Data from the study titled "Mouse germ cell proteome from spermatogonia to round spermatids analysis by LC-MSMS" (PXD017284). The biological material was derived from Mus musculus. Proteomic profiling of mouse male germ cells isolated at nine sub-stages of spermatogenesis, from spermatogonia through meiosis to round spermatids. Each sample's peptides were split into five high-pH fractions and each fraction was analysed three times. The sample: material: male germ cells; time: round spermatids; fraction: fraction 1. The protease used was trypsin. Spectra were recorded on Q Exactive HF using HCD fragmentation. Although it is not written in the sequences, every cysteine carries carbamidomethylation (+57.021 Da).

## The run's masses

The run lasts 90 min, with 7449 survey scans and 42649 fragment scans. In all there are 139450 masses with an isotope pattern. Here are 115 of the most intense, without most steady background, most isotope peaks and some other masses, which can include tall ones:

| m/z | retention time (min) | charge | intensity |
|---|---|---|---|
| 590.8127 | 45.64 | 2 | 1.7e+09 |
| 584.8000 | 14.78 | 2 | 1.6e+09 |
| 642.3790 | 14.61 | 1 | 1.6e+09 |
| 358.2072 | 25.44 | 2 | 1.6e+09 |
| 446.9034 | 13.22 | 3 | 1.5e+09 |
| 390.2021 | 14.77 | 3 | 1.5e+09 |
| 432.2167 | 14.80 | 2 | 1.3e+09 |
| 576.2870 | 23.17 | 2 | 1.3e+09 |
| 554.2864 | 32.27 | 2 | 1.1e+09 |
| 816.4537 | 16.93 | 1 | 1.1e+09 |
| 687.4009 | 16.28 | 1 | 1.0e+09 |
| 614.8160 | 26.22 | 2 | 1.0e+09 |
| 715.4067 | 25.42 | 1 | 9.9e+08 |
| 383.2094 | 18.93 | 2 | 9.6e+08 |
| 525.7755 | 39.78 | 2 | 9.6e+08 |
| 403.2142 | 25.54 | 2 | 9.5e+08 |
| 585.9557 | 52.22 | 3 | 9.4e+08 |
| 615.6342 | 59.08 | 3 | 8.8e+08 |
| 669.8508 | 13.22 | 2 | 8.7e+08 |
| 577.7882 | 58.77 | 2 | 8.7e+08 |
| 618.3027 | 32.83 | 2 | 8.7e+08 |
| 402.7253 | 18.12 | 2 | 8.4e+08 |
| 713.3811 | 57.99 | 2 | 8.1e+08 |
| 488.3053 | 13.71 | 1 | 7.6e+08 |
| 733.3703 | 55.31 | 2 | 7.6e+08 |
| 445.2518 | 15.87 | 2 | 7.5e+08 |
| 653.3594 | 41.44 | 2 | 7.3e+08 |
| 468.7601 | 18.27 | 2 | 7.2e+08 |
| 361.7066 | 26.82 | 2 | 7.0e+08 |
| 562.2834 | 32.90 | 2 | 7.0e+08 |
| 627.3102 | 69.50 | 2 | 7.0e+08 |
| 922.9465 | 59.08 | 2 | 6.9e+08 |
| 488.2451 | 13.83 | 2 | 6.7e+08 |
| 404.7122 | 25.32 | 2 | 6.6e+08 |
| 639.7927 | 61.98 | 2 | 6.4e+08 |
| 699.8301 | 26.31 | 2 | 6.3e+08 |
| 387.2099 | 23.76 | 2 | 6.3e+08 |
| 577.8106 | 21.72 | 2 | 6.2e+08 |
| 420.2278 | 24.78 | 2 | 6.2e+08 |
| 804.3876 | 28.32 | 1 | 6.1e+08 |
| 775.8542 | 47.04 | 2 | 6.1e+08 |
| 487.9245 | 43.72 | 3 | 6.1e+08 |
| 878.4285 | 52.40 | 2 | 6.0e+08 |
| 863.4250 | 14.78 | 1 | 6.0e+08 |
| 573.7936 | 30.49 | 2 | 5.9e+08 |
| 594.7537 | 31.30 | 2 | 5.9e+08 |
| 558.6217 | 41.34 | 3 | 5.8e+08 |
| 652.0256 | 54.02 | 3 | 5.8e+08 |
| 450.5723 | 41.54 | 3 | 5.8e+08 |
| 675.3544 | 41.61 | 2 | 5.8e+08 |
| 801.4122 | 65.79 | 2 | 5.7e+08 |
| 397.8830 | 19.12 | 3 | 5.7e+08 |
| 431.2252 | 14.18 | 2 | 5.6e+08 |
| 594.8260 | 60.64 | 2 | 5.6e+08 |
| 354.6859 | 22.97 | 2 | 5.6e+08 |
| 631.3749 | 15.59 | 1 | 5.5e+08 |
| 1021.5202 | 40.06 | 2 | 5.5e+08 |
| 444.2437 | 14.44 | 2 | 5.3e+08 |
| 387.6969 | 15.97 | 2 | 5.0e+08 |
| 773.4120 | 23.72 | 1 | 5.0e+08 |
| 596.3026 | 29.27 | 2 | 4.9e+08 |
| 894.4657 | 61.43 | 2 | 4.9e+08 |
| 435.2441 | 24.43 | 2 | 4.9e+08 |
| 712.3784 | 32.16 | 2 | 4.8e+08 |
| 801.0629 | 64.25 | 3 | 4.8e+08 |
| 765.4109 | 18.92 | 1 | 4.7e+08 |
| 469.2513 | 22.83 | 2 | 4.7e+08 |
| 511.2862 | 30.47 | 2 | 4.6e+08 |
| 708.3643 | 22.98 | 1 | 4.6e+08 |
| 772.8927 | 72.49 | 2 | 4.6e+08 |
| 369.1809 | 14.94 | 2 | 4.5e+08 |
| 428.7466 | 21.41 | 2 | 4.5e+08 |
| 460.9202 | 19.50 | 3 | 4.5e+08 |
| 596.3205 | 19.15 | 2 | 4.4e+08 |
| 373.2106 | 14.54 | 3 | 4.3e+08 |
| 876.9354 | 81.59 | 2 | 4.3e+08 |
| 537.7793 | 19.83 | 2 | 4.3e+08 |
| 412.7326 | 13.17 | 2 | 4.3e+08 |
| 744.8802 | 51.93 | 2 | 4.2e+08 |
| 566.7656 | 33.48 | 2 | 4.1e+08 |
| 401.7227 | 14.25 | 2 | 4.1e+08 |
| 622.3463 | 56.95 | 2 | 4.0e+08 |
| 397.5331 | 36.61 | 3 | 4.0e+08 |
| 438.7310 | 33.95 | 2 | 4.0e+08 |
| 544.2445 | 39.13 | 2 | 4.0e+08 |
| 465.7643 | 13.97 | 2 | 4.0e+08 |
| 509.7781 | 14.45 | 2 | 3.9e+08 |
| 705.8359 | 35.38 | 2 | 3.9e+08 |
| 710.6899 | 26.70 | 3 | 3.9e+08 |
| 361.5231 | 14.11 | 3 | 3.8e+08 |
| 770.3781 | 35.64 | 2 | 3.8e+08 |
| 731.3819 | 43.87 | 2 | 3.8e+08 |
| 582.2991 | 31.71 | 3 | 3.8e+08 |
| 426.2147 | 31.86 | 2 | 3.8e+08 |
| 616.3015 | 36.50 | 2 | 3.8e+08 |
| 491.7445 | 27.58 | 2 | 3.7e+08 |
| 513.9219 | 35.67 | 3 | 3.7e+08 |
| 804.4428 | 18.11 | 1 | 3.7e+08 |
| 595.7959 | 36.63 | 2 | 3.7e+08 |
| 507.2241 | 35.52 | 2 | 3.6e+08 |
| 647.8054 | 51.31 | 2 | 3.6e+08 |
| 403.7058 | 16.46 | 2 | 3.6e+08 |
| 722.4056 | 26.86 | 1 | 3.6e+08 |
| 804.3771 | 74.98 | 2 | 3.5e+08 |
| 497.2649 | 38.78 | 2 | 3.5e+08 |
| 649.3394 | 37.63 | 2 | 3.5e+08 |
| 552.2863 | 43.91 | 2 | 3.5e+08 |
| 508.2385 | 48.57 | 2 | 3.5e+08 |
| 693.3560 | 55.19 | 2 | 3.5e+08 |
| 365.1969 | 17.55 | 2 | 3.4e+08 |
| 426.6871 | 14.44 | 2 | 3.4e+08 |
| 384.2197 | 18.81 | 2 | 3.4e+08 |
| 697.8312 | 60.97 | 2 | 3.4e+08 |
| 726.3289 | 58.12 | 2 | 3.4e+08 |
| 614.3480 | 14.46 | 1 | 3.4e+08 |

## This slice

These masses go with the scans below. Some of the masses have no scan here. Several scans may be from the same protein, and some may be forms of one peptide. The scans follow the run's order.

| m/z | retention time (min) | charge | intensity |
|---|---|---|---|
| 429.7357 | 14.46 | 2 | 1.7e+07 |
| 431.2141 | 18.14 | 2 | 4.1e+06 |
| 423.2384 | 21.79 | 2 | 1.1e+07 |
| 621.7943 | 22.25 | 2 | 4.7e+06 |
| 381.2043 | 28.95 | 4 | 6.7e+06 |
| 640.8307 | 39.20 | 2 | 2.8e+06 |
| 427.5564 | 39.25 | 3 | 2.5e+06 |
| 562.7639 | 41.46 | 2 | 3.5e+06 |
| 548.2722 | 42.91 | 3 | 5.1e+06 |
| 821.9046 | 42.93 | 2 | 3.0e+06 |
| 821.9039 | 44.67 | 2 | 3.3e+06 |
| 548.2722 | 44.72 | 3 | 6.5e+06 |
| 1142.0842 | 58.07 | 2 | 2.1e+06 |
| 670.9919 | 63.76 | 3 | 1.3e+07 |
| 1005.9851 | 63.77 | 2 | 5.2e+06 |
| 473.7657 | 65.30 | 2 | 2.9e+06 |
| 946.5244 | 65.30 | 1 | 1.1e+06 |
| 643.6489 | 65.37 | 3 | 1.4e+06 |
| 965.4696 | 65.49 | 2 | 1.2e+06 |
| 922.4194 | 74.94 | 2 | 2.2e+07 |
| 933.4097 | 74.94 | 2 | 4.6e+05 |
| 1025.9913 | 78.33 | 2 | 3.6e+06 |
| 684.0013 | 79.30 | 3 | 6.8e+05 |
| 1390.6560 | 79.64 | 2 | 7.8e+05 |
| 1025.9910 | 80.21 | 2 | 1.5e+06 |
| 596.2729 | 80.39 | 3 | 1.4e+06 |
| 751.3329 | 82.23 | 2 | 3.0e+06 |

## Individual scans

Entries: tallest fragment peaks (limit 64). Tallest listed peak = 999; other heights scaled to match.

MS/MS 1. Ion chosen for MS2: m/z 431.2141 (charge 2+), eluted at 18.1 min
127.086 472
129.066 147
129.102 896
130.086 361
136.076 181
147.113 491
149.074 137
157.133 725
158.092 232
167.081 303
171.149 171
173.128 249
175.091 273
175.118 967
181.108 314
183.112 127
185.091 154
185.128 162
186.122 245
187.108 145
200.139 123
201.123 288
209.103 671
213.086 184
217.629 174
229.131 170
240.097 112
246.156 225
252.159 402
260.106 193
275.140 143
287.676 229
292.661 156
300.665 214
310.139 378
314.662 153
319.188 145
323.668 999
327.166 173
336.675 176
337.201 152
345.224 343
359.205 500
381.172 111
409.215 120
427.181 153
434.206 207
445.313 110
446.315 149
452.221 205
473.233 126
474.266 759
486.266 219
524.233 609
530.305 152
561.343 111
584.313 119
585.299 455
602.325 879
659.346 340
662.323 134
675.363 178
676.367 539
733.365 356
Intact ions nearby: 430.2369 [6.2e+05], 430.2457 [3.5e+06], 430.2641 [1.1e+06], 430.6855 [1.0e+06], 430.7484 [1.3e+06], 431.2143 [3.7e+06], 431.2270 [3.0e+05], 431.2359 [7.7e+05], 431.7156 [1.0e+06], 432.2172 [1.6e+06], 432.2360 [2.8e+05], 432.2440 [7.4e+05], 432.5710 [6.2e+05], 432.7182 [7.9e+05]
Matched peaks: 175.118 y1 +R, 246.156 y2 +A, 345.224 y3 +V, 474.266 y4 +E, 602.325 y5 +Q, 733.365 y6 +M, 129.066 b2 +GA, 260.106 b3 +M, 158.092 y1-NH3, 229.131 y2-NH3, 584.313 y5-H2O, 585.299 y5-NH3, 292.661 y5-H2O++
Leading candidate: GAMQEVAR
Certainty: 99%
From: Zinc finger HIT domain-containing protein 2 (Znhit2, Q9QY66)

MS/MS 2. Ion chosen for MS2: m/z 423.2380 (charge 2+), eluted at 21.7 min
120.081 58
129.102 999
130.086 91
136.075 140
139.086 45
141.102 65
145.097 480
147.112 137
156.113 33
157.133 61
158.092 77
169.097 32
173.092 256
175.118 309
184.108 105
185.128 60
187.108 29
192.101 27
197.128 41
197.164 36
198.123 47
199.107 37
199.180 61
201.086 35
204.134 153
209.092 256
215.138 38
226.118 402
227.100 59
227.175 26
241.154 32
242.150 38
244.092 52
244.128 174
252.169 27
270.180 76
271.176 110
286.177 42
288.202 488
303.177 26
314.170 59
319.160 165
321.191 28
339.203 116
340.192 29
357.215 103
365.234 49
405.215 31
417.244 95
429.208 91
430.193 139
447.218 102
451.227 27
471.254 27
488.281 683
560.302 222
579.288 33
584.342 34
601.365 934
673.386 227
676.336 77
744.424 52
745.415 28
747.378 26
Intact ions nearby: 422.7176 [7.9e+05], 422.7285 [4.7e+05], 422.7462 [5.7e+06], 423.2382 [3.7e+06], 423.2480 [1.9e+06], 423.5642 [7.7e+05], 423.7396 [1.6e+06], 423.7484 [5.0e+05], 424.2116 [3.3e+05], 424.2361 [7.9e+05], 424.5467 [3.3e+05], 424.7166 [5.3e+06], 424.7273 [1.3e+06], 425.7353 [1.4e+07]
Matched peaks: 147.112 y1 +K, 204.134 y2 +G, 319.160 y3 +D, 447.218 y4 +Q, 560.302 y5 +L, 673.386 y6 +L, 744.424 y7 +A, 173.092 b2 +TA, 286.177 b3 +L, 129.102 y1-H2O, 130.086 y1-NH3, 187.108 y2-NH3, 429.208 y4-H2O, 430.193 y4-NH3, 145.097 a2
Leading candidate: TALLQDGK
Certainty: 99%
From: Protein DPCD (Dpcd, Q8BPA8)

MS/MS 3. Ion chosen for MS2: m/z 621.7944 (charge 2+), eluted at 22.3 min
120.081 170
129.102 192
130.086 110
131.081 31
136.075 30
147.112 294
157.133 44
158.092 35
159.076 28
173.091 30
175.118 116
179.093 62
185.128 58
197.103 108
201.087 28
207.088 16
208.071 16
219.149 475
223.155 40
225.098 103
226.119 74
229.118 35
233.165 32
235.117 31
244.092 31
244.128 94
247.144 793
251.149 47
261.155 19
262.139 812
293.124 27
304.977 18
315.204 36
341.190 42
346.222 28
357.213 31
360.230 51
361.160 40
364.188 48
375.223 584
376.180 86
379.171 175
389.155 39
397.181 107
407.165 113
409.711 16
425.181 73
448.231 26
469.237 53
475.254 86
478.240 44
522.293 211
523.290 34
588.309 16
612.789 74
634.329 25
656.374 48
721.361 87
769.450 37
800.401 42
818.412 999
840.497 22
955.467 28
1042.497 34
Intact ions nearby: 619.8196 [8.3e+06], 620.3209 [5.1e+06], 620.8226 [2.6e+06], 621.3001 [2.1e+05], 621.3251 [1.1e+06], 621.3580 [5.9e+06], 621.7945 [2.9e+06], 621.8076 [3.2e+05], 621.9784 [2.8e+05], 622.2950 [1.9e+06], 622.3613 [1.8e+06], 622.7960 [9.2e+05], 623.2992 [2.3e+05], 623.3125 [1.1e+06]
Matched peaks: 175.118 y1 +R, 448.231 y3 +SW, 634.329 y5 +SV, 721.361 y6 +S, 818.412 y7 +P, 409.711 y7++, 955.467 y8 +H, 478.240 y8++, 1042.497 y9 +S, 201.087 b2 +EA, 425.181 b4 +SH, 158.092 y1-NH3, 800.401 y7-H2O, 469.237 y8-H2O++, 407.165 b4-H2O, 173.091 a2, 397.181 a4, 612.789 parent-H2O++
Leading candidate: EASHPSSVSWR
Certainty: 99%
From: Speckle targeted PIP5K1A-regulated poly(A) polymerase (Tut1, Q8R3F9)

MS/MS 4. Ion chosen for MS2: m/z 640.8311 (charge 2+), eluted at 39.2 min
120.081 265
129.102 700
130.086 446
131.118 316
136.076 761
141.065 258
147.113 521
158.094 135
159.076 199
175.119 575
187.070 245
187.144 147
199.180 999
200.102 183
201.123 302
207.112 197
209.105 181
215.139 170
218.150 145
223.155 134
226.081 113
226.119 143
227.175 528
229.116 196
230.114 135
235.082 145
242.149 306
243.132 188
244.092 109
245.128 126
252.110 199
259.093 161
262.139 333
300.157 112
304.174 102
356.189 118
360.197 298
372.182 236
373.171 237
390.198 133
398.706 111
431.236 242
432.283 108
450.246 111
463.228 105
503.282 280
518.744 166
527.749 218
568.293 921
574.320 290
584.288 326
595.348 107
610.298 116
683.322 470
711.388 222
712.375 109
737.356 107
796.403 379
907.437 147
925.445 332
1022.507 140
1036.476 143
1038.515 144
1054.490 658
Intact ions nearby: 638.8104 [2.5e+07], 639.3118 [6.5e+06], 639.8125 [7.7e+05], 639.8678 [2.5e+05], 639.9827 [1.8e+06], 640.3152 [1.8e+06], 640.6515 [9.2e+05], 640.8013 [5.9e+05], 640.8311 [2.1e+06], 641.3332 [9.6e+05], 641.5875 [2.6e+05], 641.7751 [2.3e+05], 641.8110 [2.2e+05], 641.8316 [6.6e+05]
Matched peaks: 175.119 y1 +R, 360.197 y3 +AN, 431.236 y4 +A, 568.293 y5 +H, 683.322 y6 +D, 796.403 y7 +L, 398.706 y7++, 925.445 y8 +E, 463.228 y8++, 1054.490 y9 +E, 527.749 y9++, 584.288 y10++ +L, 227.175 b2 +LL, 158.094 y1-NH3, 907.437 y8-H2O, 1036.476 y9-H2O, 518.744 y9-H2O++, 199.180 a2, 201.123 int(LD-CO), 215.139 int(LE-CO), 229.116 int(LD), 243.132 int(LE), 259.093 int(EE)
Leading candidate: LLEELDHAANR
Certainty: 99%
From: Zinc finger HIT domain-containing protein 2 (Znhit2, Q9QY66)
Probably mixed in: ADLQNHLDTAQHALQDK [z=3] - 147.113 y1, 187.070 b2, 262.139 y2, 300.157 b3, 390.198 y3, 503.282 y4, 574.320 y5

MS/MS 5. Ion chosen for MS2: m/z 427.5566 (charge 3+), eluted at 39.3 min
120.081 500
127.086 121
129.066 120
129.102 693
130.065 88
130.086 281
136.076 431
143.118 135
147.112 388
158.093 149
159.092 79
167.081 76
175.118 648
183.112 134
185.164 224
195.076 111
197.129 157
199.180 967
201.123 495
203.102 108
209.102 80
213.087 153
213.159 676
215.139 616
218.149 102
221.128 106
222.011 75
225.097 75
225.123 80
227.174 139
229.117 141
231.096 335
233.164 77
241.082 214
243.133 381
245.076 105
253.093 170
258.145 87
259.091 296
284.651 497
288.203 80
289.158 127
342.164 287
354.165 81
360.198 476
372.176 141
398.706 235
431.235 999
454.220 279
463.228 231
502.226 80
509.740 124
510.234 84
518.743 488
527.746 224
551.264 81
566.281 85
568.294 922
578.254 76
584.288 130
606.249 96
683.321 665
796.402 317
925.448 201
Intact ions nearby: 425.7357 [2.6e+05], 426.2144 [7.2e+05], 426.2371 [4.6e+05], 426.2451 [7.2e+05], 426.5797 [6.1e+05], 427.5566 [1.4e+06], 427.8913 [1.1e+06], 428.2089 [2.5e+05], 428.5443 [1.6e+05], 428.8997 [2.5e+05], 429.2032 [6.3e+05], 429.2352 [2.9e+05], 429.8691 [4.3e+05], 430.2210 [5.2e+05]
The same neutral mass as scan 4, at another charge and at about the same time. Recurring here: scan 4's y5, y6, y7, y7++, y8, y8++, y9++ and y10++.
Matched peaks: 175.118 y1 +R, 289.158 y2 +N, 360.198 y3 +A, 431.235 y4 +A, 568.294 y5 +H, 284.651 y5++, 683.321 y6 +D, 342.164 y6++, 796.402 y7 +L, 398.706 y7++, 925.448 y8 +E, 463.228 y8++, 527.746 y9++ +E, 584.288 y10++ +L, 227.174 b2 +LL, 158.093 y1-NH3, 551.264 y5-NH3, 454.220 y8-H2O++, 518.743 y9-H2O++, 199.180 a2, 201.123 int(LD-CO), 209.102 int(HA), 215.139 int(LE-CO), 225.097 int(DH-CO), 225.123 int(LE-H2O), 229.117 int(LD), 231.096 int(EE-CO), 241.082 int(EE-H2O), 243.133 int(LE), 253.093 int(DH), 259.091 int(EE), 354.165 int(LEE-H2O), 372.176 int(LEE)
Leading candidate: LLEELDHAANR
Certainty: 99%
From: Zinc finger HIT domain-containing protein 2 (Znhit2, Q9QY66)

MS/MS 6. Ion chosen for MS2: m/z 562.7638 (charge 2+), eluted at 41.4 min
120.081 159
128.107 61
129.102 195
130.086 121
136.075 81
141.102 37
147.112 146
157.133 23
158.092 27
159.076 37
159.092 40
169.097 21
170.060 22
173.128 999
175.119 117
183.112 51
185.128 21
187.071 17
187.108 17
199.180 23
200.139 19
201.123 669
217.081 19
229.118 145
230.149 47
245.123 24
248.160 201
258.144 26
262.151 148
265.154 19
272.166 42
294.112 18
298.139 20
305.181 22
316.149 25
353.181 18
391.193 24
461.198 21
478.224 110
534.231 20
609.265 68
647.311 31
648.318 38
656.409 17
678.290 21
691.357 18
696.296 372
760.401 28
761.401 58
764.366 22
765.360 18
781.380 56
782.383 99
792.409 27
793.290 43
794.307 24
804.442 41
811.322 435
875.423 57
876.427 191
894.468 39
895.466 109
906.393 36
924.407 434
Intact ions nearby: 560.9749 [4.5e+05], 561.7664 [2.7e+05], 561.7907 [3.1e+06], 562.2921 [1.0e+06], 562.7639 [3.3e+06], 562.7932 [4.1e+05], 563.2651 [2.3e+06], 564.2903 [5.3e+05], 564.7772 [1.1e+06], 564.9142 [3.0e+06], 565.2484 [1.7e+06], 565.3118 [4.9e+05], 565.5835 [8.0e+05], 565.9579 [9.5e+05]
Matched peaks: 175.119 y1 +R, 262.151 y2 +S, 391.193 y3 +E, 478.224 y4 +S, 609.265 y5 +M, 696.296 y6 +S, 811.322 y7 +N[+0.9840], 924.407 y8 +I, 201.123 b2 +SI, 647.311 b6, 158.092 y1-NH3, 245.123 y2-NH3, 461.198 y4-NH3, 678.290 y6-H2O, 906.393 y8-H2O, 183.112 b2-H2O, 173.128 a2, 217.081 int(SE), 229.118 int(IN[+0.9840]), 298.139 int(IN[+0.9840]S-H2O), 316.149 int(IN[+0.9840]S)
Leading candidate: SIIN[+0.9840]SMSESR
Certainty: 99%
From: Intraflagellar transport protein 22 homolog (Ift22, Q9DAI2)

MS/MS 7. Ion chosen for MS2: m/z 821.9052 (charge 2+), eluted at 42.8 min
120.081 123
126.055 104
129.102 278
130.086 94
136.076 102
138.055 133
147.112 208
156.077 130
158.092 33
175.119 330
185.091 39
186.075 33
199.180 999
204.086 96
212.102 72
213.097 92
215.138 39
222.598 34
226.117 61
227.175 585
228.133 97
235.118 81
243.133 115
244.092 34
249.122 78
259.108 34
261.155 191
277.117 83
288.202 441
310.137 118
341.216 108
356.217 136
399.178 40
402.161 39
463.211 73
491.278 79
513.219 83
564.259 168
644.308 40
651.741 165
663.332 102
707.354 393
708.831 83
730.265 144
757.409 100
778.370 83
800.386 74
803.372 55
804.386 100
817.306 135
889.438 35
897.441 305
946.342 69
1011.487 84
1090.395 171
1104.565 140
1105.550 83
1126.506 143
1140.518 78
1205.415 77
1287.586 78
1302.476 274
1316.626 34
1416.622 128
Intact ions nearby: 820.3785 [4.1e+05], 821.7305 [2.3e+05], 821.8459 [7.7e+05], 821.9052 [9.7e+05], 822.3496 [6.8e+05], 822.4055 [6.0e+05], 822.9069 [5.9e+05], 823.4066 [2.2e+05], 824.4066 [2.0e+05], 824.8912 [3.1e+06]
Matched peaks: 147.112 y1 +K, 261.155 y2 +N, 463.211 y4 +SN[+0.9840], 564.259 y5 +T, 663.332 y6 +V, 800.386 y7 +H, 897.441 y8 +P, 1011.487 y9 +N, 1140.518 y10 +E, 1287.586 y11 +F, 644.308 y11++, 1416.622 y12 +E, 708.831 y12++, 227.175 b2 +IL, 356.217 b3 +E, 129.102 y1-H2O, 130.086 y1-NH3, 199.180 a2, 212.102 int(NP), 215.138 int(LE-CO), 235.118 int(PH), 243.133 int(LE), 244.092 int(EN), 249.122 int(EF-CO), 259.108 int(EF-H2O), 277.117 int(EF), 120.081 immonium F
Leading candidate: ILEFENPHVTSN[+0.9840]NK
Certainty: 85%
Competing matches: ILEFENPHVTSNN[+0.9840]K (confidence 10%)
From: Intraflagellar transport protein 22 homolog (Ift22, Q9DAI2)

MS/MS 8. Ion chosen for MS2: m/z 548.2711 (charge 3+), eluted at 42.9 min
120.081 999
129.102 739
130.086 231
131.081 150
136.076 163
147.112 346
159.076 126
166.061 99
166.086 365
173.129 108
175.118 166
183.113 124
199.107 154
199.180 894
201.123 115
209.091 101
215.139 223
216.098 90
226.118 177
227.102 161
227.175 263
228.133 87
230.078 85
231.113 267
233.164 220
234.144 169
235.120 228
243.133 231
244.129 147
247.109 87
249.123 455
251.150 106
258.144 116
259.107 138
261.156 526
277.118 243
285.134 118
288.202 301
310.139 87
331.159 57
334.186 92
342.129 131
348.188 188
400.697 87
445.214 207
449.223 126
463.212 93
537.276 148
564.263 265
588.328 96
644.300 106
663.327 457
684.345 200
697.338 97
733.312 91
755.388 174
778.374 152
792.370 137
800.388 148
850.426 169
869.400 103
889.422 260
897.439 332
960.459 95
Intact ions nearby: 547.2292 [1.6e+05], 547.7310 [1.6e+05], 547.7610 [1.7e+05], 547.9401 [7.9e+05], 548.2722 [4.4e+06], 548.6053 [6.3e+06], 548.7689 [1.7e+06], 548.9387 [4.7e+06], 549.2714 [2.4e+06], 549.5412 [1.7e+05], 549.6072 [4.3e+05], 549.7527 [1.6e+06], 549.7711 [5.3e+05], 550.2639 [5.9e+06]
Same neutral mass as scan 7, in a different charge state and at about the same time. The peaks in common include that scan's y1, y2, y4, y5, y6, y7, y8 and y11++.
Matched peaks: 147.112 y1 +K, 261.156 y2 +N, 131.081 y2++, 463.212 y4 +SN[+0.9840], 564.263 y5 +T, 663.327 y6 +V, 800.388 y7 +H, 400.697 y7++, 897.439 y8 +P, 449.223 y8++, 644.300 y11++ +FEN, 227.175 b2 +IL, 129.102 y1-H2O, 130.086 y1-NH3, 244.129 y2-NH3, 199.180 a2, 334.186 int(PHV), 120.081 immonium F
Leading candidate: ILEFENPHVTSN[+0.9840]NK
Certainty: 98%
From: Intraflagellar transport protein 22 homolog (Ift22, Q9DAI2)

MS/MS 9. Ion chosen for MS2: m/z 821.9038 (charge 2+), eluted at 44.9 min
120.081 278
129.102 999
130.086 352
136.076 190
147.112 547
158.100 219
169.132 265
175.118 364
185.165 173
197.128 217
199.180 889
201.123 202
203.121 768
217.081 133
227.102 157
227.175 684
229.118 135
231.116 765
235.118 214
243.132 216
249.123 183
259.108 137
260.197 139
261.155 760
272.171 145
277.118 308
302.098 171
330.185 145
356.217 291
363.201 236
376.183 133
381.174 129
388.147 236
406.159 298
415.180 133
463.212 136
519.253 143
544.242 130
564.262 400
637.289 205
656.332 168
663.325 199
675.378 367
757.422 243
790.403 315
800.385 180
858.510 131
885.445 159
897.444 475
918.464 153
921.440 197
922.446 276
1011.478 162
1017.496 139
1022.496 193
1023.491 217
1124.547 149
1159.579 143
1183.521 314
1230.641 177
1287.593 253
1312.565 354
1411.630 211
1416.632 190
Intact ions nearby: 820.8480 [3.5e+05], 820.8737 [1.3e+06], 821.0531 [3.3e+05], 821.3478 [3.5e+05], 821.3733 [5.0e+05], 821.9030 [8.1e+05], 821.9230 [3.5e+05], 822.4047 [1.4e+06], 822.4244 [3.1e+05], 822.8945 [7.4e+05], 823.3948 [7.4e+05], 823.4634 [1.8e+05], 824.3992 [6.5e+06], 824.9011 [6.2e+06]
Same neutral mass as scan 8, in a different charge state, but 2 min later. Shared peaks include scan 8's b2, y1, y2, y4, y5, y6, y7 and y8.
Matched peaks: 147.112 y1 +K, 261.155 y2 +N, 376.183 y3 +N[+0.9840], 463.212 y4 +S, 564.262 y5 +T, 663.325 y6 +V, 800.385 y7 +H, 897.444 y8 +P, 1011.478 y9 +N, 1287.593 y11 +FE, 1416.632 y12 +E, 227.175 b2 +IL, 356.217 b3 +E, 129.102 y1-H2O, 130.086 y1-NH3, 199.180 a2, 388.147 int(EFE-H2O), 406.159 int(EFE), 637.289 int(PHVTSN[+0.9840]), 120.081 immonium F
Leading candidate: ILEFENPHVTSN[+0.9840]NK
Certainty: 90%
Competing matches: ILEFENPHVTSNN[+0.9840]K (confidence 10%)
From: Intraflagellar transport protein 22 homolog (Ift22, Q9DAI2)

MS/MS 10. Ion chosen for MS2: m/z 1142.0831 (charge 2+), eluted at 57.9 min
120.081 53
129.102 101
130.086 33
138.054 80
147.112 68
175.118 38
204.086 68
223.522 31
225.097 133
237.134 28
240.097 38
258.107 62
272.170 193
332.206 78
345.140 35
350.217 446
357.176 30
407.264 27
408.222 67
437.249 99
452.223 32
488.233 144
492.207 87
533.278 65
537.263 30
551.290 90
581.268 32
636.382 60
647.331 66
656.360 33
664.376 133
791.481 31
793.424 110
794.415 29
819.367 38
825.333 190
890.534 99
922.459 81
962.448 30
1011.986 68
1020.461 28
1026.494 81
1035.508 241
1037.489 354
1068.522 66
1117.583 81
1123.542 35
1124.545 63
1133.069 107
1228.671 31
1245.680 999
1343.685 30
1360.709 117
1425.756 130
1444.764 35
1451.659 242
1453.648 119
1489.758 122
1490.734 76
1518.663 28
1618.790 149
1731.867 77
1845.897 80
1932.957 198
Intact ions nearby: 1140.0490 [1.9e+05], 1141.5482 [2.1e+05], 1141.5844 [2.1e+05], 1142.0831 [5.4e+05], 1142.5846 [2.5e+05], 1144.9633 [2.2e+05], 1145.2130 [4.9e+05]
Matched peaks: 147.112 y1 +K, 407.264 y3 +FI, 791.481 y6 +RVE, 890.534 y7 +V, 1245.680 y10 +PEE, 1360.709 y11 +D, 1489.758 y12 +E, 1618.790 y13 +E, 1731.867 y14 +L, 1845.897 y15 +N, 1932.957 y16 +S, 1035.508 y17++ +H, 350.217 b3 +LVH, 437.249 b4 +S, 551.290 b5 +N, 664.376 b6 +L, 793.424 b7 +E, 922.459 b8 +E, 1037.489 b9 +D, 1011.986 b17++, 1068.522 b18++ +I, 129.102 y1-H2O, 130.086 y1-NH3, 1228.671 y10-NH3, 1343.685 y11-NH3, 1026.494 y17-H2O++, 332.206 b3-H2O, 533.278 b5-H2O, 1020.461 b9-NH3, 636.382 a6, 1133.069 parent-NH3++, 225.097 int(HS), 237.134 int(VH), 357.176 int(NLE), 452.223 int(HSNL), 120.081 immonium F
Leading candidate: LVHSNLEEDPEEVRVEFIK as its M+1 isotope
Certainty: 99%
From: Intraflagellar transport protein 22 homolog (Ift22, Q9DAI2)

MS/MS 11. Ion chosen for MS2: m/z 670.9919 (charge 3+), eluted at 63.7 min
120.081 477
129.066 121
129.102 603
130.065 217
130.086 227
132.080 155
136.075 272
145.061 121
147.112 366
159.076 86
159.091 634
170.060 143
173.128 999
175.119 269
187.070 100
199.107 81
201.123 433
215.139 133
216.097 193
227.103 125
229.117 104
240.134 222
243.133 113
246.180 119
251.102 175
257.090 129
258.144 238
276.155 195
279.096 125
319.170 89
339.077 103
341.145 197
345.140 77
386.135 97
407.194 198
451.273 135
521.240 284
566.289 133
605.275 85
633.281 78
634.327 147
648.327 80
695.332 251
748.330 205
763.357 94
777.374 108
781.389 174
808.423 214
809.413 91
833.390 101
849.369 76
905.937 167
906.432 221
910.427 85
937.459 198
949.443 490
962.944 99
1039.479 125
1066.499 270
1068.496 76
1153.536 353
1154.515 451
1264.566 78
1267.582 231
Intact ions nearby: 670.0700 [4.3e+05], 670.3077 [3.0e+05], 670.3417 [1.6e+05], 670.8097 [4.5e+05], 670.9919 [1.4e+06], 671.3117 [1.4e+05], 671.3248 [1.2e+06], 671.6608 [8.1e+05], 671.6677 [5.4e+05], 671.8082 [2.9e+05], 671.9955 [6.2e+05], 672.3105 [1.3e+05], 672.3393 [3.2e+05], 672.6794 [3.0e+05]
Matched peaks: 147.112 y1 +K, 276.155 y2 +E, 407.194 y3 +M, 521.240 y4 +N, 634.327 y5 +L, 781.389 y6 +F, 910.427 y7 +E, 1039.479 y8 +E, 1154.515 y9 +D, 1267.582 y10 +L, 777.374 y13++ +GTK, 905.937 y16++ +GAE, 949.443 y17++ +S, 201.123 b2 +IS, 258.144 b3 +G, 129.102 y1-H2O, 130.086 y1-NH3, 833.390 y14-NH3++, 240.134 b3-H2O, 173.128 a2, 129.066 int(GA), 145.061 int(SG), 159.076 int(GT), 187.070 int(EG), 216.097 int(SGA), 229.117 int(LD), 345.140 int(SGAE), 120.081 immonium F, 906.432 y16++ M+1
Leading candidate: ISGAEGTKLDEEFLNMEK
Certainty: 99%
From: Endophilin-A3 (Sh3gl3, Q62421)

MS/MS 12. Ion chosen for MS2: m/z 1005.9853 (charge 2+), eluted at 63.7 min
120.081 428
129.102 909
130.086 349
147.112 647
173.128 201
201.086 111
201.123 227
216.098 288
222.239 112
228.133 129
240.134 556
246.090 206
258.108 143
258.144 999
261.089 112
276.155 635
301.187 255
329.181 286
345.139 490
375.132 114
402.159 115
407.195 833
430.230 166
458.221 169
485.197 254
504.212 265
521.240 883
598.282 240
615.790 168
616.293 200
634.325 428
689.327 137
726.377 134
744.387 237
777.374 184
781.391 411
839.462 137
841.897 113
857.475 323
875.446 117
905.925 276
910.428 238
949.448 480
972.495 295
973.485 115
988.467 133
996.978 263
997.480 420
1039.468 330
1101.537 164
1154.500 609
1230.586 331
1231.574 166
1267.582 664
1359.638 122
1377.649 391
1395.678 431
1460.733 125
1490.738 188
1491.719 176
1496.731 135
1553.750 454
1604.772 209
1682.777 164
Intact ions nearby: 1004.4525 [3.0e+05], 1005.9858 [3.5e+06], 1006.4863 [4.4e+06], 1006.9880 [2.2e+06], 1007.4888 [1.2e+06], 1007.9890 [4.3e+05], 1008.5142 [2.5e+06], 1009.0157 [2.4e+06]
The same neutral mass as scan 11, at another charge and at about the same time. Shared peaks include that scan's y6, y7, y8, y9, y10, y13++, y16++ and y17++.
Matched peaks: 147.112 y1 +K, 276.155 y2 +E, 407.195 y3 +M, 521.240 y4 +N, 634.325 y5 +L, 781.391 y6 +F, 910.428 y7 +E, 1039.468 y8 +E, 1154.500 y9 +D, 1267.582 y10 +L, 1395.678 y11 +K, 1496.731 y12 +T, 1553.750 y13 +G, 777.374 y13++, 1682.777 y14 +E, 841.897 y14++, 905.925 y16++ +GA, 949.448 y17++ +S, 201.123 b2 +IS, 258.144 b3 +G, 329.181 b4 +A, 458.221 b5 +E, 616.293 b7 +GT, 744.387 b8 +K, 857.475 b9 +L, 972.495 b10 +D, 1101.537 b11 +E, 1230.586 b12 +E, 615.790 b12++, 1377.649 b13 +F, 689.327 b13++, 1490.738 b14 +L, 1604.772 b15 +N, 129.102 y1-H2O, 130.086 y1-NH3, 504.212 y4-NH3, 240.134 b3-H2O, 598.282 b7-H2O, 726.377 b8-H2O, 839.462 b9-H2O, 1359.638 b13-H2O, 173.128 a2, 301.187 a4, 430.230 a5, 996.978 parent-H2O++, 997.480 parent-NH3++, 201.086 int(AE), 216.098 int(SGA), 228.133 int(LN), 246.090 int(NM), 258.108 int(GAE), 261.089 int(ME), 345.139 int(SGAE), 375.132 int(NME), 120.081 immonium F
Leading candidate: ISGAEGTKLDEEFLNMEK
Certainty: 99%
From: Endophilin-A3 (Sh3gl3, Q62421)

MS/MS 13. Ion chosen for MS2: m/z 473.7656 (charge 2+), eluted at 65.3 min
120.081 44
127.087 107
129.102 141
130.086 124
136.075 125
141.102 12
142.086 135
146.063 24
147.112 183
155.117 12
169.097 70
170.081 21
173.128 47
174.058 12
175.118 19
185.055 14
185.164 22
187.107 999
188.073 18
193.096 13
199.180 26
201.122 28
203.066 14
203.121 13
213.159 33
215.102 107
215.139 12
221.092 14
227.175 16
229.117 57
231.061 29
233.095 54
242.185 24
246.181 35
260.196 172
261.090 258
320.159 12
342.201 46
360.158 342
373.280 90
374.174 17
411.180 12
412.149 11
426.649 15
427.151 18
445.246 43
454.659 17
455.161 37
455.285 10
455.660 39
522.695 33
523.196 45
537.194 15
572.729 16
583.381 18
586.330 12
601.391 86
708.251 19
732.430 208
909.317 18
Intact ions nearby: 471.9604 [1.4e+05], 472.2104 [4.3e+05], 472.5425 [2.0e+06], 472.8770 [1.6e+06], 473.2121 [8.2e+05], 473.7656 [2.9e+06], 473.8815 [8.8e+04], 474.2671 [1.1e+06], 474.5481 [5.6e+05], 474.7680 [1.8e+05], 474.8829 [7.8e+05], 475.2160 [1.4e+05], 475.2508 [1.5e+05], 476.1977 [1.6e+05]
Matched peaks: 147.112 y1 +K, 260.196 y2 +L, 373.280 y3 +I, 601.391 y5 +EV, 732.430 y6 +M, 215.102 b2 +DV, 129.102 y1-H2O, 130.086 y1-NH3, 242.185 y2-H2O, 583.381 y5-H2O, 187.107 a2, 185.164 int(VI-CO), 199.180 int(IL-CO), 201.122 int(EV-CO), 213.159 int(VI), 227.175 int(IL), 229.117 int(EV), 233.095 int(ME-CO), 261.090 int(ME), 342.201 int(EVI), 360.158 int(VME), 455.285 int(EVIL)
Leading candidate: DVMEVILK
Certainty: 99%
From: L-2-hydroxyglutarate dehydrogenase, mitochondrial (L2hgdh, Q91YP0)

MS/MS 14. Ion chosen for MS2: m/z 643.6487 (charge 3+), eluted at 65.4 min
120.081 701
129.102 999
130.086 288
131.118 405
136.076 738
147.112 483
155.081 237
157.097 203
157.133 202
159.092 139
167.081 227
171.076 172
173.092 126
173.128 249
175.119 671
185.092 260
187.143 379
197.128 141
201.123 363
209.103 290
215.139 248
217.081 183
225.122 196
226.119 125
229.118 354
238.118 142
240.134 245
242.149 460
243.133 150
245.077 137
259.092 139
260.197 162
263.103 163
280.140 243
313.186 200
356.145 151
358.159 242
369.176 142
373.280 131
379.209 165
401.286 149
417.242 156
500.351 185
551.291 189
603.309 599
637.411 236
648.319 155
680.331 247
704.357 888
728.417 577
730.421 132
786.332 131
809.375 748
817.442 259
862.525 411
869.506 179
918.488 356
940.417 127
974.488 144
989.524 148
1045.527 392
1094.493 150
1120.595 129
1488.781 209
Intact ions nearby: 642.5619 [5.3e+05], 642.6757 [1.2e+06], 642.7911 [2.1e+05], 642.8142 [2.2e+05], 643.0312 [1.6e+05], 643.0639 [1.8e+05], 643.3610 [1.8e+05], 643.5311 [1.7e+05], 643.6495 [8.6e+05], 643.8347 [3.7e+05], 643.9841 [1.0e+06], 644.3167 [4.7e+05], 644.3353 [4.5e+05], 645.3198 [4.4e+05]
Matched peaks: 175.119 y1 +R, 417.242 y3 +LE, 603.309 y5 +GE, 704.357 y6 +T, 817.442 y7 +L, 918.488 y8 +T, 989.524 y9 +A, 209.103 b2 +AH, 280.140 b3 +A, 379.209 b4 +V, 551.291 b6 +TA, 680.331 b7 +E, 809.375 b8 +E, 940.417 b9 +M, 1094.493 b11-H2O
Leading candidate: AHAVTAEEMATLTGELER
Certainty: 99%
From: Zinc finger HIT domain-containing protein 2 (Znhit2, Q9QY66)
Probably mixed in: LQAMDPEEILK [z=2] - 147.112 y1, 242.149 b2, 260.197 y2, 313.186 b3, 373.280 y3, 728.417 y6, 974.488 y8, 1045.527 y9

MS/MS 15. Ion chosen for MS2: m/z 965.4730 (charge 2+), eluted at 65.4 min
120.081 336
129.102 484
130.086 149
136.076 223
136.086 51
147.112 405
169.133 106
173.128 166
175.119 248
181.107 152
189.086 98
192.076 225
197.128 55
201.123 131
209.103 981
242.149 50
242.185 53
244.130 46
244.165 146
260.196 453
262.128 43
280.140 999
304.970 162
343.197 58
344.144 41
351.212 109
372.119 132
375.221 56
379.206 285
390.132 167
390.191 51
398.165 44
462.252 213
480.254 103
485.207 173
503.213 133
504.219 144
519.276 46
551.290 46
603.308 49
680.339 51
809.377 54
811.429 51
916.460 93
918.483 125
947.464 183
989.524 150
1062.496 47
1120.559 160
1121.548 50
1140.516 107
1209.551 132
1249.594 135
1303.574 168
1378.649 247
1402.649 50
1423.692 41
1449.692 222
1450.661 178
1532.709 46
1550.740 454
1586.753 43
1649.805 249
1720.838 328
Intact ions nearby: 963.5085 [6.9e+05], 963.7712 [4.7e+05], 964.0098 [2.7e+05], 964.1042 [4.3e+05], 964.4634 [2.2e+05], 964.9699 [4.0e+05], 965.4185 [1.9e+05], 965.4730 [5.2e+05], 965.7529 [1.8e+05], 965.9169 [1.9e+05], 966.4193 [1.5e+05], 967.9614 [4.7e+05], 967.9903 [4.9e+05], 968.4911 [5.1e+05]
Matched peaks: 175.119 y1 +R, 603.308 y5, 918.483 y8 +TLT, 989.524 y9 +A, 1120.559 y10 +M, 1249.594 y11 +E, 1378.649 y12 +E, 1449.692 y13 +A, 1550.740 y14 +T, 1649.805 y15 +V, 1720.838 y16 +A, 209.103 b2 +AH, 280.140 b3 +A, 379.206 b4 +V, 480.254 b5 +T, 551.290 b6 +A, 680.339 b7 +E, 809.377 b8 +E, 1532.709 y14-H2O, 262.128 b3-H2O, 462.252 b5-H2O, 181.107 a2, 351.212 a4, 173.128 int(VT-CO), 201.123 int(VT), 343.197 int(AVTA), 372.119 int(EEM-H2O), 390.132 int(EEM)
Leading candidate: AHAVTAEEMATLTGELER as its M+1 isotope
Certainty: 99%
From: Zinc finger HIT domain-containing protein 2 (Znhit2, Q9QY66)

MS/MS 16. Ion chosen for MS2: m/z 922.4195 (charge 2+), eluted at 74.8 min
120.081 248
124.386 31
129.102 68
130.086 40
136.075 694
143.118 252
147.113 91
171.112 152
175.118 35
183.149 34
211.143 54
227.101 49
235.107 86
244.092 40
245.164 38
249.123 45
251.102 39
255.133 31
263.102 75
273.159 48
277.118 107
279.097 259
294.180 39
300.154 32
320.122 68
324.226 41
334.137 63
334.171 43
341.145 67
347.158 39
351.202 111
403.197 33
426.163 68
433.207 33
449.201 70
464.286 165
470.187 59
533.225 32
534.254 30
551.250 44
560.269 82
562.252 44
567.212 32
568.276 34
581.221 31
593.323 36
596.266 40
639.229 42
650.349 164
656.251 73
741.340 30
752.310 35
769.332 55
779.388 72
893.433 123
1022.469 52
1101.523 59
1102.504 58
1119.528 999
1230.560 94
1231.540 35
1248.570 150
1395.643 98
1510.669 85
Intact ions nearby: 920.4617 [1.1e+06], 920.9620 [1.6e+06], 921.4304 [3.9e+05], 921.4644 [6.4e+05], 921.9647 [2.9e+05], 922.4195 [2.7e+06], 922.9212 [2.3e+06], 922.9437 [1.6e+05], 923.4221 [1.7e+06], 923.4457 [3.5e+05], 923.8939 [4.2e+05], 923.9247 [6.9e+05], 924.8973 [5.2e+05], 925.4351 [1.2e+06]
Matched peaks: 147.113 y1 +K, 294.180 y2 +F, 351.202 y3 +G, 464.286 y4 +L, 593.323 y5 +E, 650.349 y6 +G, 779.388 y7 +E, 893.433 y8 +N, 1022.469 y9 +E, 1119.528 y10 +P, 560.269 y10++, 1248.570 y11 +E, 1395.643 y12 +F, 1510.669 y13 +D, 171.112 b2 +GL, 334.171 b3 +Y, 449.201 b4 +D, 596.266 b5 +F, 129.102 y1-H2O, 130.086 y1-NH3, 1101.523 y10-H2O, 1102.504 y10-NH3, 1230.560 y11-H2O, 1231.540 y11-NH3, 143.118 a2, 568.276 a5, 227.101 int(EP), 235.107 int(DF-CO), 244.092 int(EN), 249.123 int(FE-CO), 251.102 int(YD-CO), 263.102 int(DF), 277.118 int(FE), 279.097 int(YD), 300.154 int(GEL), 341.145 int(PEN), 426.163 int(YDF), 470.187 int(EPEN), 656.251 int(PENEGE), 120.081 immonium F, 136.075 immonium Y
Leading candidate: GLYDFEPENEGELGFK
Certainty: 99%
From: Endophilin-A3 (Sh3gl3, Q62421)

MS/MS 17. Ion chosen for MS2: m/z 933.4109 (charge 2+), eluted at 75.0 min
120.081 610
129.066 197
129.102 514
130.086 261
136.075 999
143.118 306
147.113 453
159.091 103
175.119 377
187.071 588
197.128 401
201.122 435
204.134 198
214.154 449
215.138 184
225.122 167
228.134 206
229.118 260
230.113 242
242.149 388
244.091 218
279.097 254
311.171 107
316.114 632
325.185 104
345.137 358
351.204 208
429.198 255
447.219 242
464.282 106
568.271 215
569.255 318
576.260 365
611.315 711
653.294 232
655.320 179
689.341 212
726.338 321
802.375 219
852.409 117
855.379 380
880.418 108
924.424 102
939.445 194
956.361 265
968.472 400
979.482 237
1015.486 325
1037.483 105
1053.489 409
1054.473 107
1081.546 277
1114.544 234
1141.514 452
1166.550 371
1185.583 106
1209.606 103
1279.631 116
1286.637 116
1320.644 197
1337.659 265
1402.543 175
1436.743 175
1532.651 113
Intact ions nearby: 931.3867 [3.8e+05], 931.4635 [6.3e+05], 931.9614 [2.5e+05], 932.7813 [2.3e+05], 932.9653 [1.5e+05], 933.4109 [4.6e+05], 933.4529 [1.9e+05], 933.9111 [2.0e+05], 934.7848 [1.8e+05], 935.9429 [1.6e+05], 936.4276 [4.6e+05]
Matched peaks: 147.113 y1 +K, 351.204 y3 +GF, 464.282 y4 +L, 1141.514 y10, 1532.651 y13 +DFE, 1402.543 b12, 129.102 y1-H2O, 130.086 y1-NH3, 143.118 a2, 120.081 immonium F, 136.075 immonium Y
Leading candidate: GLYDFEPENEGELGFK with a sodium ion in place of a proton (+21.982 Da) (unlocalised)
Certainty: 40%
Competing matches: something unlisted (confidence 60%)
From: Endophilin-A3 (Sh3gl3, Q62421), if the peptide is right

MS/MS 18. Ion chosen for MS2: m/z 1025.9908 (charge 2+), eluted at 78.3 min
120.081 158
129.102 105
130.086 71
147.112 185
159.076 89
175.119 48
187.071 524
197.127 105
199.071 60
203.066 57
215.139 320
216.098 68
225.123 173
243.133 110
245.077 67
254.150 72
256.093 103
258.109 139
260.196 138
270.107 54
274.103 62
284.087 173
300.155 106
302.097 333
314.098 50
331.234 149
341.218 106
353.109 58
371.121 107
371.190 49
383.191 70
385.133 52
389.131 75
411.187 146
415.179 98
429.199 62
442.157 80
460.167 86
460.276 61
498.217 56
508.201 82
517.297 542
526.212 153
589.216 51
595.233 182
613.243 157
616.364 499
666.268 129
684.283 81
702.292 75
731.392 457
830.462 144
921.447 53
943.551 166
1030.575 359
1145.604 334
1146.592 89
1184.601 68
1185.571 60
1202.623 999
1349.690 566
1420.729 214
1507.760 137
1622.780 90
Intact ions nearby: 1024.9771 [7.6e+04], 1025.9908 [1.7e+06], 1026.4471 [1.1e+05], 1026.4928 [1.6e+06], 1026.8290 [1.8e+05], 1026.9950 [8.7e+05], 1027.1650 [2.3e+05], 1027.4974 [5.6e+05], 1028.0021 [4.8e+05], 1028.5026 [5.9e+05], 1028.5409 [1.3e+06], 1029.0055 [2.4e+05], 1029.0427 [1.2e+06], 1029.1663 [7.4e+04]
Matched peaks: 147.112 y1 +K, 260.196 y2 +L, 331.234 y3 +A, 460.276 y4 +E, 517.297 y5 +G, 616.364 y6 +V, 731.392 y7 +D, 830.462 y8 +V, 943.551 y9 +L, 1030.575 y10 +S, 1145.604 y11 +N[+0.9840], 1202.623 y12 +G, 1349.690 y13 +F, 1420.729 y14 +A, 1507.760 y15 +S, 1622.780 y16 +D, 243.133 b2 +EL, 300.155 b3 +G, 429.199 b4 +E, 702.292 b7 +DSA, 129.102 y1-H2O, 130.086 y1-NH3, 225.123 b2-H2O, 411.187 b4-H2O, 526.212 b5-H2O, 613.243 b6-H2O, 684.283 b7-H2O, 215.139 a2, 159.076 int(SA), 187.071 int(GE), 203.066 int(DS), 245.077 int(ED), 256.093 int(DSA-H2O), 258.109 int(GEA), 274.103 int(DSA), 284.087 int(GED-H2O), 302.097 int(GED), 371.190 int(VDVG), 389.131 int(GEDS), 415.179 int(LGED), 120.081 immonium F
Leading candidate: ELGEDSAFGN[+0.9840]SLVDVGEALK
Certainty: 99%
From: Endophilin-A3 (Sh3gl3, Q62421)

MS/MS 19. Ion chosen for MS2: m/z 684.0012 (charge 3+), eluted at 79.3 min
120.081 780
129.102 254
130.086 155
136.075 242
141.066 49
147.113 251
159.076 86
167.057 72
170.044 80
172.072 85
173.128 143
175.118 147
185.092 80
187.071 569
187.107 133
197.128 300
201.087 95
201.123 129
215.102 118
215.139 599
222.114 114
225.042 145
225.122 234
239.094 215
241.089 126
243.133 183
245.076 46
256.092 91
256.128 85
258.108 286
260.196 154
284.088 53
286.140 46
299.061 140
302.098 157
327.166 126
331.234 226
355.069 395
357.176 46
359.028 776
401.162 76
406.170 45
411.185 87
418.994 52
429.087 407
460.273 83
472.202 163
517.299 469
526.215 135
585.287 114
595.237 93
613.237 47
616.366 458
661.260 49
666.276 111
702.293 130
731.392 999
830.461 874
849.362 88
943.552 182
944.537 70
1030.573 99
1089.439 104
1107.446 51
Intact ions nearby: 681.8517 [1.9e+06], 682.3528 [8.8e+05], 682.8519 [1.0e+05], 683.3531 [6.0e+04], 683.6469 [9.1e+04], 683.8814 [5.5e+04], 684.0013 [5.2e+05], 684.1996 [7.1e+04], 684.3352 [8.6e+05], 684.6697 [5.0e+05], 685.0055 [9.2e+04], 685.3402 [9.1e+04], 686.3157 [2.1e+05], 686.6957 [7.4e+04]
Against scan 18, the neutral mass is about 0.99 Da lighter. The peaks in common include that scan's y3, y4, y5, y6, y7, y8, y9 and y10.
Matched peaks: 147.113 y1 +K, 260.196 y2 +L, 331.234 y3 +A, 460.273 y4 +E, 517.299 y5 +G, 616.366 y6 +V, 731.392 y7 +D, 830.461 y8 +V, 943.552 y9 +L, 1030.573 y10 +S, 243.133 b2 +EL, 702.293 b7, 849.362 b8 +F, 129.102 y1-H2O, 130.086 y1-NH3, 225.122 b2-H2O, 411.185 b4-H2O, 526.215 b5-H2O, 1089.439 b11-H2O, 215.139 a2, 141.066 int(SA-H2O), 159.076 int(SA), 172.072 int(GN), 173.128 int(SL-CO), 187.071 int(GE), 187.107 int(VD-CO), 201.087 int(EA), 201.123 int(SL), 215.102 int(VD), 245.076 int(ED), 258.108 int(GEA), 284.088 int(GED-H2O), 286.140 int(VGE), 302.098 int(GED), 357.176 int(VGEA), 406.170 int(FGNS), 120.081 immonium F
Leading candidate: ELGEDSAFGNSLVDVGEALK
Certainty: 99%
From: Endophilin-A3 (Sh3gl3, Q62421)

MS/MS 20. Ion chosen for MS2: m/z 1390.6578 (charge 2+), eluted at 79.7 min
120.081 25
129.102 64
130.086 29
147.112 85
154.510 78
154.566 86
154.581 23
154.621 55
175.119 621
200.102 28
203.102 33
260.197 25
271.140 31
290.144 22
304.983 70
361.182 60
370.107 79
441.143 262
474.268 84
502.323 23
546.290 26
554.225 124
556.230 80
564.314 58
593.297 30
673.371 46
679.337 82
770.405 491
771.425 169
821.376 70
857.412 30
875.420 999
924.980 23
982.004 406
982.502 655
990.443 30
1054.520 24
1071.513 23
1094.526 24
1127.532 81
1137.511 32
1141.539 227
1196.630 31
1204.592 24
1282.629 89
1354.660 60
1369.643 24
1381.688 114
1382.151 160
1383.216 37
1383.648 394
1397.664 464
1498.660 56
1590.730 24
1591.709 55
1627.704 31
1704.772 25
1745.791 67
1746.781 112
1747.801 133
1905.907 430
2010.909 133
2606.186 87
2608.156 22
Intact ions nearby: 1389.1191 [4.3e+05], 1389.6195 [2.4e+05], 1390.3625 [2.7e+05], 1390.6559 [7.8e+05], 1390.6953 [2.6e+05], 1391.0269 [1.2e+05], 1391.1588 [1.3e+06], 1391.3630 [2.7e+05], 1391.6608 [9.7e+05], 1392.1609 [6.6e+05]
Matched peaks: 175.119 y1 +R, 290.144 y2 +D, 361.182 y3 +A, 474.268 y4 +I, 875.420 y9, 990.443 y10 +D, 1137.511 y11 +F, 1383.648 y13 +FV, 1498.660 y14 +D, 1627.704 y15 +E, 2010.909 y19, 1141.539 y21++ +RD, 200.102 b2 +AQ, 271.140 b3 +A, 1054.520 b10, 1282.629 b12 +VE, 1397.664 b13 +D, 1905.907 b17, 2606.186 b25, 857.412 y9-H2O, 1382.151 parent-NH3++, 120.081 immonium F
Leading candidate: AQALDRDGNLVEDFVFDGGTGEIADR
Certainty: 99%
From: L-2-hydroxyglutarate dehydrogenase, mitochondrial (L2hgdh, Q91YP0)

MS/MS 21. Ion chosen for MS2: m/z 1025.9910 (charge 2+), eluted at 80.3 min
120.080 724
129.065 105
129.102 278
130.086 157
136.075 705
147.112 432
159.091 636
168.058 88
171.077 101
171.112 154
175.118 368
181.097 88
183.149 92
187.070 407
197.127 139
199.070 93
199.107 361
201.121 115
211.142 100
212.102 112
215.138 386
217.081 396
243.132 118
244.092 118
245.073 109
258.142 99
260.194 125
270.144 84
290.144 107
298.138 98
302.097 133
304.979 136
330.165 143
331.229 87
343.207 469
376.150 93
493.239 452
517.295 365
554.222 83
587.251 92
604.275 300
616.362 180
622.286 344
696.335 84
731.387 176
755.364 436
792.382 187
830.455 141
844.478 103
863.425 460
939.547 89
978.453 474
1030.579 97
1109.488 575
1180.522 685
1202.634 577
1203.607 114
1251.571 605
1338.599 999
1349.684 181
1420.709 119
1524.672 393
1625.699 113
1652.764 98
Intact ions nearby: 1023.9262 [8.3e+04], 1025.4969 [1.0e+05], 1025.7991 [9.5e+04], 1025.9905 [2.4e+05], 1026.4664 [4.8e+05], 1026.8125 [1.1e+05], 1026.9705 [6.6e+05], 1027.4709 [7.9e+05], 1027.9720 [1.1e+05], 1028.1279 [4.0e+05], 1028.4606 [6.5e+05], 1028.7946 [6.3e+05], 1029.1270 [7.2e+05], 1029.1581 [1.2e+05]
Same precursor as scan 18, but 2 min later. Shared peaks include scan 18's y3, y5, y6, y7, y8, y10, y13 and y14.
Matched peaks: 147.112 y1 +K, 260.194 y2 +L, 331.229 y3 +A, 517.295 y5 +GE, 616.362 y6 +V, 731.387 y7 +D, 830.455 y8 +V, 1030.579 y10 +SL, 1349.684 y13 +FGN[+0.9840], 1420.709 y14 +A, 243.132 b2 +EL, 129.102 y1-H2O, 130.086 y1-NH3, 215.138 a2, 302.097 int(GED), 120.080 immonium F
Leading candidate: ELGEDSAFGN[+0.9840]SLVDVGEALK
Certainty: 95%
From: Endophilin-A3 (Sh3gl3, Q62421)

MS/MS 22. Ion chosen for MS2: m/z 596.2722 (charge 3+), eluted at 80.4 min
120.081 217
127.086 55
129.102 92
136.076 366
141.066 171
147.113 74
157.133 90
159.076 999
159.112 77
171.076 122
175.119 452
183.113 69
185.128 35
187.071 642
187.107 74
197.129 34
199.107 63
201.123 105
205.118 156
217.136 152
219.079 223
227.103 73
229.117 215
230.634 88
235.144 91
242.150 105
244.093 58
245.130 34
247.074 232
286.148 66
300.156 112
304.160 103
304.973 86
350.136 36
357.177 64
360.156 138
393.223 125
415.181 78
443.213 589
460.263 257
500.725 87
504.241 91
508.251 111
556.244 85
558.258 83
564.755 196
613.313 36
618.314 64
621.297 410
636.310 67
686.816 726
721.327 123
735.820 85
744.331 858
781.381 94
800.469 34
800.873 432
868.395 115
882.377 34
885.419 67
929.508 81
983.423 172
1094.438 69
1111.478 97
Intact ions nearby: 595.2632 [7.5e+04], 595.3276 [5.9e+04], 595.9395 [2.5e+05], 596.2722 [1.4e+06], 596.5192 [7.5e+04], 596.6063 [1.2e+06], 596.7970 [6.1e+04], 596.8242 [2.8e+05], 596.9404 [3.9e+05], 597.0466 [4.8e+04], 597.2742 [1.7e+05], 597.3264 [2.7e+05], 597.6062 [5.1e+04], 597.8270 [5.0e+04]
Matched peaks: 175.119 y1 +R, 304.160 y2 +E, 460.263 y3 +R, 230.634 y3++, 885.419 y6 +FYD, 443.213 y6++, 500.725 y7++ +D, 564.755 y8++ +Q, 621.297 y9++ +L, 686.816 y10++ +M, 744.331 y11++ +D, 800.873 y12++ +L, 187.071 b2 +DA, 300.156 b3 +L, 415.181 b4 +D, 286.148 y2-H2O, 558.258 y4-NH3, 721.327 y5-NH3, 868.395 y6-NH3, 983.423 y7-NH3, 1111.478 y8-NH3, 556.244 y8-NH3++, 735.820 y11-NH3++, 159.076 a2, 157.133 int(AL-CO), 185.128 int(AL), 201.123 int(LD-CO), 217.136 int(ML-CO), 219.079 int(DM-CO), 229.117 int(LD), 242.150 int(LQ), 244.093 int(QD), 245.130 int(ML), 247.074 int(DM), 357.177 int(LQD), 360.156 int(LDM), 504.241 int(LQDF), 120.081 immonium F, 136.076 immonium Y
Leading candidate: DALDMLQDFYDRER
Certainty: 99%
From: ATP-dependent RNA helicase DHX58 (Dhx58, Q99J87)

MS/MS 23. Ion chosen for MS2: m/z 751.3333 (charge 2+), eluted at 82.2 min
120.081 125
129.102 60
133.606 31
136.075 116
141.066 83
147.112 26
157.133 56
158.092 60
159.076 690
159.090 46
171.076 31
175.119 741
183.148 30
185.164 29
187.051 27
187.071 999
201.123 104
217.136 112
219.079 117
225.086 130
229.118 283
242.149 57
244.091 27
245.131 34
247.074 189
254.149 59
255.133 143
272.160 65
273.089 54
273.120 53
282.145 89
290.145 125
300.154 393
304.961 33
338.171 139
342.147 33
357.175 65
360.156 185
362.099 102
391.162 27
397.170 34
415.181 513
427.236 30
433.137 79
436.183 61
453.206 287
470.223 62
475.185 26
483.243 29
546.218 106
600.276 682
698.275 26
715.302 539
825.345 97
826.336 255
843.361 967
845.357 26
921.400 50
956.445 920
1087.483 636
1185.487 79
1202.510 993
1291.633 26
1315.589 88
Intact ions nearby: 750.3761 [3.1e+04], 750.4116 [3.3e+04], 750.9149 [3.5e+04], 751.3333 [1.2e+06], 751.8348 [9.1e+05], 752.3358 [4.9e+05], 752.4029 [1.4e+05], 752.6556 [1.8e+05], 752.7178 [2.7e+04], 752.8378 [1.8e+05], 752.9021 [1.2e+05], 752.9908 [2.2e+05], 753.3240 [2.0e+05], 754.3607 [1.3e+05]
Relative to scan 22, the neutral mass is about 285.14 Da lighter. Recurring here: scan 22's b2, b3, b4 and y1. Shifted by that mass: that scan's y6 to 600.276 (y4 here).
Matched peaks: 175.119 y1 +R, 290.145 y2 +D, 453.206 y3 +Y, 600.276 y4 +F, 715.302 y5 +D, 843.361 y6 +Q, 956.445 y7 +L, 1087.483 y8 +M, 1202.510 y9 +D, 1315.589 y10 +L, 187.071 b2 +DA, 300.154 b3 +L, 415.181 b4 +D, 546.218 b5 +M, 158.092 y1-NH3, 273.120 y2-NH3, 436.183 y3-NH3, 698.275 y5-NH3, 825.345 y6-H2O, 826.336 y6-NH3, 1185.487 y9-NH3, 282.145 b3-H2O, 397.170 b4-H2O, 159.076 a2, 272.160 a3, 201.123 int(LD-CO), 217.136 int(ML-CO), 219.079 int(DM-CO), 229.118 int(LD), 242.149 int(LQ), 244.091 int(QD), 245.131 int(ML), 247.074 int(DM), 357.175 int(LQD), 360.156 int(LDM), 391.162 int(QDF), 120.081 immonium F, 136.075 immonium Y
Leading candidate: DALDMLQDFYDR
Certainty: 99%
From: ATP-dependent RNA helicase DHX58 (Dhx58, Q99J87)

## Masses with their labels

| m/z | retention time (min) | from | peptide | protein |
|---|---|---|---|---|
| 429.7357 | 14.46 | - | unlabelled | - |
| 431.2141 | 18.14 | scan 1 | GAMQEVAR | Znhit2 |
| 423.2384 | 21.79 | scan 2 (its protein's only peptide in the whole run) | TALLQDGK | Dpcd (rests on one peptide) |
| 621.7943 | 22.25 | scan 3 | EASHPSSVSWR | Tut1 |
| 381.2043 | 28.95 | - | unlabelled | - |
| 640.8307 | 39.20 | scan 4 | LLEELDHAANR | Znhit2 |
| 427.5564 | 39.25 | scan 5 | LLEELDHAANR | Znhit2 |
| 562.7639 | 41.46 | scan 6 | SIIN[+0.9840]SMSESR | Ift22 |
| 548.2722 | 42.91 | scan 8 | ILEFENPHVTSN[+0.9840]NK | Ift22 |
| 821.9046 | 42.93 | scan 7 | ILEFENPHVTSN[+0.9840]NK (site uncertain) | Ift22 |
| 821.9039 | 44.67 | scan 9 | ILEFENPHVTSN[+0.9840]NK (site uncertain) | Ift22 |
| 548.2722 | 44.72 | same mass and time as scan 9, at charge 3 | ILEFENPHVTSN[+0.9840]NK (site uncertain) | Ift22 |
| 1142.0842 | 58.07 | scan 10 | LVHSNLEEDPEEVRVEFIK as its M+1 isotope | Ift22 |
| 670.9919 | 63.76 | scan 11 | ISGAEGTKLDEEFLNMEK | Sh3gl3 |
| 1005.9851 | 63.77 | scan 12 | ISGAEGTKLDEEFLNMEK | Sh3gl3 |
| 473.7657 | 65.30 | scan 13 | DVMEVILK | L2hgdh |
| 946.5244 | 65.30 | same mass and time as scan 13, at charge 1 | DVMEVILK | L2hgdh |
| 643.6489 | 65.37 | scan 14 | AHAVTAEEMATLTGELER | Znhit2 |
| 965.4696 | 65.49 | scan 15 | AHAVTAEEMATLTGELER as its M+1 isotope | Znhit2 |
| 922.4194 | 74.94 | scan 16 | GLYDFEPENEGELGFK | Sh3gl3 |
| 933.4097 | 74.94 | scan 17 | GLYDFEPENEGELGFK and a sodium ion in place of a proton (+21.982 Da), position not fixed by the fragments (only a guess) | Sh3gl3, if the peptide is right |
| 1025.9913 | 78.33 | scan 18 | ELGEDSAFGN[+0.9840]SLVDVGEALK | Sh3gl3 |
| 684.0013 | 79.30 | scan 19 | ELGEDSAFGNSLVDVGEALK | Sh3gl3 |
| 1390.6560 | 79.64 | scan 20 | AQALDRDGNLVEDFVFDGGTGEIADR | L2hgdh |
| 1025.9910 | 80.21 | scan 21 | ELGEDSAFGN[+0.9840]SLVDVGEALK | Sh3gl3 |
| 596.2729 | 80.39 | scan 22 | DALDMLQDFYDRER | Dhx58 |
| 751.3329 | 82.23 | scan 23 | DALDMLQDFYDR | Dhx58 |

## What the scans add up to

- Scans 1, 4, 5, 14 and 15: 3 peptides of Zinc finger HIT domain-containing protein 2 (Znhit2, Q9QY66). These scans cover residues 139-149, 281-288 and 363-380 of its 399 residues.
- Scans 6, 7, 8, 9 and 10: 3 peptides of Intraflagellar transport protein 22 homolog (Ift22, Q9DAI2). These scans cover residues 40-53, 145-163 and 167-176 of its 185 residues.
- Scans 11, 12, 16, 18, 19 and 21: 3 peptides of Endophilin-A3 (Sh3gl3, Q62421). These scans cover residues 21-38, 103-122 and 292-307 of its 347 residues. Scan 17 may belong here too.
- Scans 13 and 20: 2 peptides of L-2-hydroxyglutarate dehydrogenase, mitochondrial (L2hgdh, Q91YP0). These scans cover residues 348-355 and 407-432 of its 464 residues.
- Scans 22 and 23: 2 peptides of ATP-dependent RNA helicase DHX58 (Dhx58, Q99J87). These scans cover residues 301-314 of its 678 residues.